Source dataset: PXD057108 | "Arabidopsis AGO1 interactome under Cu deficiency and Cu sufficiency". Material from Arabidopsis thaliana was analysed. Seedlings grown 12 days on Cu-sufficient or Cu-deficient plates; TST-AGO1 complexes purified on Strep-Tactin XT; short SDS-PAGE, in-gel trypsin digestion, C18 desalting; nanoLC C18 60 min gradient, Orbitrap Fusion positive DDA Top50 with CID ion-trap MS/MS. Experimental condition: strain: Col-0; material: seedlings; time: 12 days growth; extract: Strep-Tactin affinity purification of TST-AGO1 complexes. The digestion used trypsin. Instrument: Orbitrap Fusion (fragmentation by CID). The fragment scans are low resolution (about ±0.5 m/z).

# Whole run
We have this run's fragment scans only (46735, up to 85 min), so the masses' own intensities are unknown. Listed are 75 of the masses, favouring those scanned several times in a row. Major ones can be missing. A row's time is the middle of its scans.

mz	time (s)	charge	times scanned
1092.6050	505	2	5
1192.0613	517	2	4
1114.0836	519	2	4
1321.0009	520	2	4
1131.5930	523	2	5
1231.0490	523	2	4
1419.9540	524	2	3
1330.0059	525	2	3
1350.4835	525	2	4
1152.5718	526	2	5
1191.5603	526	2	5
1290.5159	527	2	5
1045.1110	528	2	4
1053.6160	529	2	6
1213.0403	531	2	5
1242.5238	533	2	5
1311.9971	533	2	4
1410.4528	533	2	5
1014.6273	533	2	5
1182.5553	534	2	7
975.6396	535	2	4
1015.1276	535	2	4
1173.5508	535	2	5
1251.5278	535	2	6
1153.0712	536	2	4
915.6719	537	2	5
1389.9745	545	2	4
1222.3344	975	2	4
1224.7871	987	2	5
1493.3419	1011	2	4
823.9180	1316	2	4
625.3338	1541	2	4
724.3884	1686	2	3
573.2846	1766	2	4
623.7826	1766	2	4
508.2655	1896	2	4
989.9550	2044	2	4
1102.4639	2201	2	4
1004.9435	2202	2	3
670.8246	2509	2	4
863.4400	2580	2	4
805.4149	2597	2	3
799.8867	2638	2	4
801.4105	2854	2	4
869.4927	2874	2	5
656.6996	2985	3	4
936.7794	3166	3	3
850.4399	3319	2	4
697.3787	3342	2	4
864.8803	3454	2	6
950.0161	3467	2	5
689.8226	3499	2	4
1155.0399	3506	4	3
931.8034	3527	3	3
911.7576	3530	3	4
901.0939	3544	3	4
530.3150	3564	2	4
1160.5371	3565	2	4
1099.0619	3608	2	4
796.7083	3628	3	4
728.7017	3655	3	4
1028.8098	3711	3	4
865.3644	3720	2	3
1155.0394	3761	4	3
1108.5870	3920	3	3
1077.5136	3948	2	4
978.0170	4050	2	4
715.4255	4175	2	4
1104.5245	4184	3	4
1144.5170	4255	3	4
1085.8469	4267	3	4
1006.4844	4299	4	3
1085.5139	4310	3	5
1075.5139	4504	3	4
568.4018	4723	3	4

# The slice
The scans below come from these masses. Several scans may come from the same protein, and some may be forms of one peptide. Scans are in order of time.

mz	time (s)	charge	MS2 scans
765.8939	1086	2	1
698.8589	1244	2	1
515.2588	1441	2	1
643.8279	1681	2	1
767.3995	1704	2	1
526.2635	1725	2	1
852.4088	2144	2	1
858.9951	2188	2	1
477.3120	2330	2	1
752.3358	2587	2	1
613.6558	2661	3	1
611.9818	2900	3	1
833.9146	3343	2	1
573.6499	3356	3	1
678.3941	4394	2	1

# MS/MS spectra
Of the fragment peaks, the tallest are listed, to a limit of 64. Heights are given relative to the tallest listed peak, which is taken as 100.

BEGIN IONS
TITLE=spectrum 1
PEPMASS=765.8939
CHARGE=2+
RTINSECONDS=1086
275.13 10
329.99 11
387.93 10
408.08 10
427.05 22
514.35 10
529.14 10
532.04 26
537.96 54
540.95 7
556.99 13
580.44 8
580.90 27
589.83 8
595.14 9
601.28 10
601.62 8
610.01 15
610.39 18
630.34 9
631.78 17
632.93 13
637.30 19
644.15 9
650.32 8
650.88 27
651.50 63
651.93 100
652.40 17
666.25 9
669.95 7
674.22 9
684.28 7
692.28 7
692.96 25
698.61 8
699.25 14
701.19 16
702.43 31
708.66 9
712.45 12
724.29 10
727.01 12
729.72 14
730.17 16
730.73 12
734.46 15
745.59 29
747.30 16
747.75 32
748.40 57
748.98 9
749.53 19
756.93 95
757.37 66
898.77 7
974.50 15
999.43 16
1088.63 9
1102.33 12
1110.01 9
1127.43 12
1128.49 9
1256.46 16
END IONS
Assignments: 275.13 y2 +KK; 532.04 y4 +QE; 974.50 y8; 1088.63 y9 +N; 601.28 y10^2 +L; 329.99 b3 +EAE; 556.99 b5 +LN; 999.43 b9; 1127.43 b10 +Q; 1256.46 b11 +E; 692.28 y12-H2O^2; 529.14 a5; 756.93 parent-H2O^2; 1128.49 b10 iso1
Sequences that fit: {"EAELNAQKDQEKK": "secure"}
Protein: Heat shock 70 kDa protein 9, mitochondrial (HSP70-9, Q8GUM2)

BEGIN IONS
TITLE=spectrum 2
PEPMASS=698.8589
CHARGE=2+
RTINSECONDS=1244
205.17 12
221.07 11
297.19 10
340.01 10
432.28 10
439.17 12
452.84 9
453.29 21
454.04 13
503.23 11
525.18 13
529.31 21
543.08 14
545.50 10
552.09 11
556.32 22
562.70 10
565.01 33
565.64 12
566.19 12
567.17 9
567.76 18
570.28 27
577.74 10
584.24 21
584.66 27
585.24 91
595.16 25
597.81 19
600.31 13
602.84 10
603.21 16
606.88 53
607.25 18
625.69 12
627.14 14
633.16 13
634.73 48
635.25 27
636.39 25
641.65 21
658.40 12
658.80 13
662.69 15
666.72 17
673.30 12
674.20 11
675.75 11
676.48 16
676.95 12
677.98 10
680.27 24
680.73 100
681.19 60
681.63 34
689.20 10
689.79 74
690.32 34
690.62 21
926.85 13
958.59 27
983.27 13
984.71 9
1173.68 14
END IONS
Assignments: 439.17 y3 +YEK; 983.27 y8; 556.32 y9^2 +K; 606.88 y10^2 +T; 529.31 b5; 958.59 b9; 689.79 parent-H2O^2
Sequences that fit: {"AITKDTRGDYEK": "secure"}
Protein: Annexin D1 (ANN1, Q9SYT0)

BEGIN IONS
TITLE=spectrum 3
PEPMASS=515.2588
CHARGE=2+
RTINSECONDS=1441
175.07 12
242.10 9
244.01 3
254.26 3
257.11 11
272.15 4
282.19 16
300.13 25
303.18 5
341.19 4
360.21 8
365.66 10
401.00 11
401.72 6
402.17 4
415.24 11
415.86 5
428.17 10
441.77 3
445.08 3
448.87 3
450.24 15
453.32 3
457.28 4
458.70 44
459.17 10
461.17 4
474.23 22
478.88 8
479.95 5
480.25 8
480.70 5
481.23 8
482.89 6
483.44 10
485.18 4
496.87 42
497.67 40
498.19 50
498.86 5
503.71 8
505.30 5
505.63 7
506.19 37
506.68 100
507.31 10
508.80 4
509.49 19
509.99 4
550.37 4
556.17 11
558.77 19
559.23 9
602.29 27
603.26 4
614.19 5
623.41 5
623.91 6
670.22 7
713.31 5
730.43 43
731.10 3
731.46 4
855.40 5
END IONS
Assignments: 175.07 y1 +R; 303.18 y2 +Q; 360.21 y3 +G; 474.23 y4 +N; 602.29 y5 +Q; 730.43 y6 +Q; 365.66 y6^2; 415.24 y7^2 +V; 458.70 y8^2 +S; 300.13 b3 +[Acetyl]-ASV; 428.17 b4 +Q; 556.17 b5 +Q; 670.22 b6 +N; 855.40 b8 +GQ; 457.28 y4-NH3; 713.31 y6-NH3; 282.19 b3-H2O; 272.15 a3; 506.68 parent-H2O^2; 603.26 y5 iso1
Sequences that fit: {"[Acetyl]-ASVQQNGQR": "secure"}
Protein: Nuclear poly(A) polymerase 1 (PAPS1, Q9LMT2)

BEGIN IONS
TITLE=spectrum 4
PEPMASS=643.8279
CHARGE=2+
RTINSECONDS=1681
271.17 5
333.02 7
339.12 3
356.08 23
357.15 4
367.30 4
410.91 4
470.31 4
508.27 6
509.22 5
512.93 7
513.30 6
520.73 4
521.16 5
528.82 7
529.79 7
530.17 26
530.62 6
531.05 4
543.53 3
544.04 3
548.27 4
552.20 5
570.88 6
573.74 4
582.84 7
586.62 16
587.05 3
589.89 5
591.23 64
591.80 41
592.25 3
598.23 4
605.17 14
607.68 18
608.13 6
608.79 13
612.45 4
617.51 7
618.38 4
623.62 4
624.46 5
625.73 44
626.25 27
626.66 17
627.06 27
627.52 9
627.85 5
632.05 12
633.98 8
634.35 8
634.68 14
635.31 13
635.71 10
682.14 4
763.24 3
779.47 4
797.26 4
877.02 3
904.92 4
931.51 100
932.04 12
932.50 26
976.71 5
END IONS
Assignments: no ion series assigned
Sequences that fit: unassigned

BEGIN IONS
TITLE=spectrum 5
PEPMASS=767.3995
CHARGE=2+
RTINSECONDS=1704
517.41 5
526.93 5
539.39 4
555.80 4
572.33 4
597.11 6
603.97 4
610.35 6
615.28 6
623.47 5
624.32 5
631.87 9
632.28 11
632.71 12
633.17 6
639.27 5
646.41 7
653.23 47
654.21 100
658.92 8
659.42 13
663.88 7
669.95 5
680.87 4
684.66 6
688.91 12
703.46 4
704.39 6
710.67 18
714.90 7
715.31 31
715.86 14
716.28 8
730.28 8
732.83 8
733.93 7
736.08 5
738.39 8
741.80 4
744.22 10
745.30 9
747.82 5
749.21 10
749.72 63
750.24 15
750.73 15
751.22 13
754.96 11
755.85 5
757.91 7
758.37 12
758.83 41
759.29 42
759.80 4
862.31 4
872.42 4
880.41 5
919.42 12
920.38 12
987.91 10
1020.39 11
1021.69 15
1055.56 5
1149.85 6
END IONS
Assignments: 517.41 y5; 646.41 y6 +E; 862.31 y8 +TD; 919.42 y9 +G; 1020.39 y10 +T; 631.87 y12^2 +NK; 615.28 b6; 654.21 b7-H2O; 758.83 parent-H2O^2; 759.29 parent-NH3^2
Sequences that fit: {"SAINKTGTDEGALTR": "probable"}
Protein: Annexin D1 (ANN1, Q9SYT0)

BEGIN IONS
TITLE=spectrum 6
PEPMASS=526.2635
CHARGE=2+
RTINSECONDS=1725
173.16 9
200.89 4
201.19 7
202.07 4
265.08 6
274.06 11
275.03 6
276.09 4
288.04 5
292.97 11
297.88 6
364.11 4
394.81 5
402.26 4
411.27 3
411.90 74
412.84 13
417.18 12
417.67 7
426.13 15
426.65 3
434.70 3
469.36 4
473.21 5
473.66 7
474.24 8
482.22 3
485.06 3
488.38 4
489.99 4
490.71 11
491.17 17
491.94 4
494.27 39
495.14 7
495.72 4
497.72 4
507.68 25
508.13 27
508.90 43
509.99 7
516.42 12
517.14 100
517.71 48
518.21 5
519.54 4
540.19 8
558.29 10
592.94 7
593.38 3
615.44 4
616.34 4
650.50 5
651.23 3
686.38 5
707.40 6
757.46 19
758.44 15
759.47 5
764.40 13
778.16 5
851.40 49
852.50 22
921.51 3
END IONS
Assignments: 274.06 y2 +VR; 494.27 y4 +GY; 593.38 y5 +V; 650.50 y6 +G; 707.40 y7 +G; 764.40 y8 +G; 851.40 y9 +S; 426.13 y9^2; 490.71 y10^2 +E; 201.19 b2 +AE; 288.04 b3 +S; 402.26 b5 +GG; 558.29 b7 +GV; 417.18 y9-H2O^2; 540.19 b7-H2O; 173.16 a2; 517.14 parent-H2O^2; 495.14 y4 iso1; 852.50 y9 iso1
Sequences that fit: {"AESGGGVGYVR": "secure"}
Protein: Serine/threonine-protein kinase 54 (CBC1, Q9SSA4)

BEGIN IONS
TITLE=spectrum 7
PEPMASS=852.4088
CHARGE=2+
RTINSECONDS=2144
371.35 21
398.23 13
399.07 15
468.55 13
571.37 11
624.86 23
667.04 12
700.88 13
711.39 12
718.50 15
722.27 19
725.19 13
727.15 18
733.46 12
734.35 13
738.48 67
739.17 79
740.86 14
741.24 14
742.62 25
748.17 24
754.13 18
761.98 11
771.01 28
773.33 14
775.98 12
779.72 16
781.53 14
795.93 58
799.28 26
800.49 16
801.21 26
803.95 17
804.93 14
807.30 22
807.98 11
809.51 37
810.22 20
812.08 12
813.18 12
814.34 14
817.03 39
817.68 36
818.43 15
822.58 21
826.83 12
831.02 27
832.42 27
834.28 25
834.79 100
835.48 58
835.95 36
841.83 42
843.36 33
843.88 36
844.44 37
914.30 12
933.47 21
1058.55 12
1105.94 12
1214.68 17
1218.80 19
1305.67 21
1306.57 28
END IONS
Assignments: 733.46 y7; 933.47 y9 +AE; 1305.67 y13; 399.07 b4; 843.88 parent-H2O^2
Sequences that fit: {"SPDVSNGNAELEGSTVK": "probable"}
Protein: Histone-lysine N-methyltransferase, H3 lysine-9 specific SUVH1 (SUVH1, Q9FF80)

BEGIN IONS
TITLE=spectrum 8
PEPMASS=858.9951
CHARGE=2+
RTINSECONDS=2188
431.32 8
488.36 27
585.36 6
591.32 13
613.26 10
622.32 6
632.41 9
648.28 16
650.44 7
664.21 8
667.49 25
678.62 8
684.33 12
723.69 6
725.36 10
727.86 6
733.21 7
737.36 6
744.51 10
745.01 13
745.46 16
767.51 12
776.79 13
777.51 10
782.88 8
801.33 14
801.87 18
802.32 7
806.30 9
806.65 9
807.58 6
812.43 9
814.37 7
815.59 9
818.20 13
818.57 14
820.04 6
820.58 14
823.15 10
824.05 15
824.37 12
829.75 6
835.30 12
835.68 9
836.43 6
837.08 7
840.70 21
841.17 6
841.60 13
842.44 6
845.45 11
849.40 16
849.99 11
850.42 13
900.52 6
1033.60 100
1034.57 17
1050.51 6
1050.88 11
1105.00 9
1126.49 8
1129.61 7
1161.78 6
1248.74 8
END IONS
Assignments: 835.30 y8; 1033.60 y10 +PT; 1161.78 y11 +Q; 1248.74 y12 +S; 745.46 y14^2 +LQ; 684.33 b6; 1050.51 b10; 650.44 y6-NH3; 818.57 y8-NH3; 1129.61 b11-H2O; 667.49 y6 or b6-NH3; 849.99 parent-H2O^2; 1034.57 y10 iso1
Sequences that fit: {"VKLQSQPTPAPGQLPR": "probable"}
Protein: Mitochondrial carnitine/acylcarnitine carrier-like protein (BOU, Q93XM7)

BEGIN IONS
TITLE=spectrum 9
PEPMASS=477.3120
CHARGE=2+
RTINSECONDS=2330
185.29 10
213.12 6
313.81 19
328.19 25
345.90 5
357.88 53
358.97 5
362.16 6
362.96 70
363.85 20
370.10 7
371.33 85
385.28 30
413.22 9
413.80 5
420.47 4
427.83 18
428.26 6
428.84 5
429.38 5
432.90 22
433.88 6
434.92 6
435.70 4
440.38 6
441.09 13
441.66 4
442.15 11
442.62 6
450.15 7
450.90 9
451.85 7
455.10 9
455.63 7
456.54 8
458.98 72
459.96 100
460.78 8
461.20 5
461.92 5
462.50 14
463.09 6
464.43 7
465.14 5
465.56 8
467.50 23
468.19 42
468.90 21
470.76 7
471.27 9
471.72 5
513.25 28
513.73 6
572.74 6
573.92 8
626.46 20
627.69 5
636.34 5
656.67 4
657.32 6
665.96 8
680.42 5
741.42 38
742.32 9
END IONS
Assignments: 385.28 y3 +PLR; 513.25 y4 +K; 626.46 y5 +I; 313.81 y5^2; 741.42 y6 +D; 371.33 y6^2; 427.83 y7^2 +L; 213.12 b2 +VL; 328.19 b3 +D; 185.29 a2; 413.22 a4; 468.19 parent-H2O^2; 742.32 y6 iso1
Sequences that fit: {"VLDIKPLR": "secure"}
Protein: Histone-lysine N-methyltransferase, H3 lysine-9 specific SUVH1 (SUVH1, Q9FF80) (or a close relative)

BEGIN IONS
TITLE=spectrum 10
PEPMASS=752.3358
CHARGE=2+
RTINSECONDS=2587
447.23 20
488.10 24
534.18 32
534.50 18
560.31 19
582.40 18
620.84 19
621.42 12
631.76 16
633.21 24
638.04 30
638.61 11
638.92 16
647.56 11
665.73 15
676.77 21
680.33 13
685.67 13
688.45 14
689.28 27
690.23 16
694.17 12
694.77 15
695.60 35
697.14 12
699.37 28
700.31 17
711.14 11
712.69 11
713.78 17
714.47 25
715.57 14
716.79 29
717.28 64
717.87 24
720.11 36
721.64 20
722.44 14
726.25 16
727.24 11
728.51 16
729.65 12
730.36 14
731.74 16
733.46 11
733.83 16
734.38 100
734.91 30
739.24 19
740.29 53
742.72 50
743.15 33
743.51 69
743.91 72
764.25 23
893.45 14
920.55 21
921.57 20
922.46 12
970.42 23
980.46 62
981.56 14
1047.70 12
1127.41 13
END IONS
Assignments: 447.23 y4; 534.18 y5 +S; 633.21 y6 +V; 764.25 y7 +M; 893.45 y8 +E; 980.46 y9 +S; 1127.41 y10 +F; 740.29 b7; 970.42 b9 +MV; 743.51 parent-H2O^2; 981.56 y9 iso1
Sequences that fit: {"SSTTFSEMVSDGQK": "secure"}
Protein: Protein MEI2-like 4 (ML4, Q9LYN7)

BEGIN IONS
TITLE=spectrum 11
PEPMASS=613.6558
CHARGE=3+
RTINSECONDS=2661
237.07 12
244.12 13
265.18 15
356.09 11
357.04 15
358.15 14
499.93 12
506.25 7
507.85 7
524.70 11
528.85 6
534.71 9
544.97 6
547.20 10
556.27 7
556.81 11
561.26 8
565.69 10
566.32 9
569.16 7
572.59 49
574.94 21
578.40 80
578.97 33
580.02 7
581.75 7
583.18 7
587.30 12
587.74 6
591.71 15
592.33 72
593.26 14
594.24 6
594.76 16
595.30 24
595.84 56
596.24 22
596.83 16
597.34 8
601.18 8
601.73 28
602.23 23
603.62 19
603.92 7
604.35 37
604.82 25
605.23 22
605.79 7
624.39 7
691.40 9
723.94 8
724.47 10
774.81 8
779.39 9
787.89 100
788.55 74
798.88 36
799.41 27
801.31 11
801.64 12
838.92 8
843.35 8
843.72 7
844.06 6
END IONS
Assignments: 592.33 y6; 691.40 y7 +V; 723.94 y14^2; 787.89 y16^2 +GA; 265.18 b2 +YT; 506.25 b5 +GAI; 624.39 b12^2; 237.07 a2; 524.70 y10^2 or b10^2; 593.26 y6 iso1
Sequences that fit: {"YTGAIDAVKQTVASEGTK": "probable"}
Protein: Mitochondrial carnitine/acylcarnitine carrier-like protein (BOU, Q93XM7)

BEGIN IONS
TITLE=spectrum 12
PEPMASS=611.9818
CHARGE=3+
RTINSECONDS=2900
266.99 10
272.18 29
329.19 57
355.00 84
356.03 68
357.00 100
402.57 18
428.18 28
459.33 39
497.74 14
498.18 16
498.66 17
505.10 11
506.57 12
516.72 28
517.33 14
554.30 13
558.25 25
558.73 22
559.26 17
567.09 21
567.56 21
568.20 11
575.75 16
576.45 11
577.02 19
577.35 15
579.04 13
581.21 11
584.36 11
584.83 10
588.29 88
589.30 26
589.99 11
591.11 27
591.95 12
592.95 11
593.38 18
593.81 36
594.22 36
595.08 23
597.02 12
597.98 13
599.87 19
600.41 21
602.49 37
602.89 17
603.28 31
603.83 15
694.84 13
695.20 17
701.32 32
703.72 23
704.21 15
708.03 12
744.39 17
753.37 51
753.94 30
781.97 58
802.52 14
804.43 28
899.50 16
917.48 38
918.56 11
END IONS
Assignments: 272.18 y2 +PR; 329.19 y3 +G; 428.18 y4 +V; 588.29 y5 +C[Carbamidomethyl]; 701.32 y6 +L; 802.52 y7 +T; 917.48 y8 +D; 804.43 b9; 516.72 b11^2 +ID; 567.56 b12^2 +T; 753.37 b15^2 +LC[Carbamidomethyl]V; 781.97 b16^2 +G; 459.33 b10^2 or y8^2; 899.50 b10-H2O or y8-H2O; 589.30 y5 iso1; 918.56 y8 iso1
Sequences that fit: {"LGVHGPGADIDTLC[Carbamidomethyl]VGPR": "probable"}
Protein: Nuclear poly(A) polymerase 1 (PAPS1, Q9LMT2)

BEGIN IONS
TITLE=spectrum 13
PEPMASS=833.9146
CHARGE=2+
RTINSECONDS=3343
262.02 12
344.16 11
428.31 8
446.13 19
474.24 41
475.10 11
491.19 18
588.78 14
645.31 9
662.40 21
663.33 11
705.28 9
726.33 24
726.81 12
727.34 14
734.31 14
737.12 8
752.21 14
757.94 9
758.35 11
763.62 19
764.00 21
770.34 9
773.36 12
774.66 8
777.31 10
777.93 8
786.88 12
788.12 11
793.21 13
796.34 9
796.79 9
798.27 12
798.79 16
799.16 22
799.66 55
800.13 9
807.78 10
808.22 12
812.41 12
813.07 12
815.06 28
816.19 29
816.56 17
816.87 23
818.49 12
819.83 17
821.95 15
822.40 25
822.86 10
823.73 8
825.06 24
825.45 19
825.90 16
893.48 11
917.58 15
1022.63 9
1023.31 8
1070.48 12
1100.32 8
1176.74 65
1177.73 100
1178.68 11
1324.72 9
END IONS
Assignments: 262.02 y2 +SR; 474.24 y4 +LV; 758.35 y7 +NGI; 1176.74 y11; 588.78 y11^2; 662.40 y12^2 +F; 344.16 b4; 491.19 b5 +F; 1023.31 b10; 734.31 b7-NH3; 825.06 parent-H2O^2; 475.10 y4 iso1
Sequences that fit: {"NGGDFPYTGNGILVSR": "secure"}
Protein: Histone-lysine N-methyltransferase, H3 lysine-9 specific SUVH1 (SUVH1, Q9FF80)

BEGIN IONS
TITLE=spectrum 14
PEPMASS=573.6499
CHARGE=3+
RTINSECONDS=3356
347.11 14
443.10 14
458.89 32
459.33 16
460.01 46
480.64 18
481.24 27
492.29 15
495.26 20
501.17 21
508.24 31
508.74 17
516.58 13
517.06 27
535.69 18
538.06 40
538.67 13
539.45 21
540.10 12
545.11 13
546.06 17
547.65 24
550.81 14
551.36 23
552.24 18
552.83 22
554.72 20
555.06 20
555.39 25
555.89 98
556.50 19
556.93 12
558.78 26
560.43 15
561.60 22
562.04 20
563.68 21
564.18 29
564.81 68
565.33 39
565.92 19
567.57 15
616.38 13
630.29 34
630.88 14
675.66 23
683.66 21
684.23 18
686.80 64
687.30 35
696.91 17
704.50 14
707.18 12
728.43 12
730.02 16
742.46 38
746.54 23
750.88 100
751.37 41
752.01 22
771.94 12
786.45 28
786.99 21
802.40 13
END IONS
Assignments: 517.06 y5; 616.38 y6 +V; 687.30 y7 +A; 508.24 y10^2 +AKE; 630.29 y12^2 +ED; 686.80 y13^2 +L; 750.88 y14^2 +Q; 786.45 y15^2 +A; 347.11 b3 +FAQ; 460.01 b4 +L; 516.58 b9^2
Sequences that fit: {"FAQLEDAKEAVSGIIK": "secure"}
Protein: Histone-lysine N-methyltransferase, H3 lysine-9 specific SUVH1 (SUVH1, Q9FF80)

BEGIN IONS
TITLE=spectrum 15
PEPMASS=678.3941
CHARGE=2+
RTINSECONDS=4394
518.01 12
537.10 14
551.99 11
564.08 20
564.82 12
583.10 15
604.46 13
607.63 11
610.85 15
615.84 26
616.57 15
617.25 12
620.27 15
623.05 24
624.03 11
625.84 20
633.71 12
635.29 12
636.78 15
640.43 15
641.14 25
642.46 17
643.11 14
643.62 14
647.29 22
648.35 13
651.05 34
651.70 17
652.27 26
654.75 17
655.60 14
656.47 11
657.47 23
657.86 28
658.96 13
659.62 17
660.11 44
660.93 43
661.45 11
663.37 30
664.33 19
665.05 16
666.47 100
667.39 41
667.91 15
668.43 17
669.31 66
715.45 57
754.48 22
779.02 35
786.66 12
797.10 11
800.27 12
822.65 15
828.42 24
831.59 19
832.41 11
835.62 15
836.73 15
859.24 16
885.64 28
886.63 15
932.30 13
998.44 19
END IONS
Assignments: 715.45 y6; 828.42 y7 +I; 885.64 y8 +G; 754.48 b7; 669.31 parent-H2O^2; 886.63 y8 iso1
Sequences that fit: {"EEVLGILDQIVK": "probable"}
Protein: Nuclear poly(A) polymerase 1 (PAPS1, Q9LMT2)

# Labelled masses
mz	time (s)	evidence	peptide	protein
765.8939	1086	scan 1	EAELNAQKDQEKK	HSP70-9
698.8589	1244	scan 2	AITKDTRGDYEK	ANN1
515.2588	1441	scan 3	[Acetyl]-ASVQQNGQR	PAPS1
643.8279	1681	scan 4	unknown	-
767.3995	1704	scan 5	SAINKTGTDEGALTR	ANN1
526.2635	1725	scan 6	AESGGGVGYVR	CBC1
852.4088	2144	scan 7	SPDVSNGNAELEGSTVK	SUVH1
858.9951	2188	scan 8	VKLQSQPTPAPGQLPR	BOU
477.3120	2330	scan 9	VLDIKPLR	SUVH1 (or a close relative)
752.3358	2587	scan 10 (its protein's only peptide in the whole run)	SSTTFSEMVSDGQK	ML4 (rests on one peptide)
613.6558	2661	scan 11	YTGAIDAVKQTVASEGTK	BOU
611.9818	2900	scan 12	LGVHGPGADIDTLC[Carbamidomethyl]VGPR	PAPS1
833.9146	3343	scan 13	NGGDFPYTGNGILVSR	SUVH1
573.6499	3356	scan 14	FAQLEDAKEAVSGIIK	SUVH1
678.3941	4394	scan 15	EEVLGILDQIVK	PAPS1

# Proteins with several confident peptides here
- Scans 2 and 5: 2 peptides of Annexin D1 (ANN1, Q9SYT0). These scans cover residues 253-267 and 295-306 of its 317 residues.
- Scans 3, 12 and 15: 3 peptides of Nuclear poly(A) polymerase 1 (PAPS1, Q9LMT2). These scans cover residues 2-10, 53-64 and 96-113 of its 713 residues.
- Scans 7, 9, 13 and 14: 4 peptides of Histone-lysine N-methyltransferase, H3 lysine-9 specific SUVH1 (SUVH1, Q9FF80). These scans cover residues 14-21, 108-124, 172-187 and 453-468 of its 670 residues. 1 of the peptides could also come from a close relative.
- Scans 8 and 11: 2 peptides of Mitochondrial carnitine/acylcarnitine carrier-like protein (BOU, Q93XM7). These scans cover residues 30-63 of its 300 residues.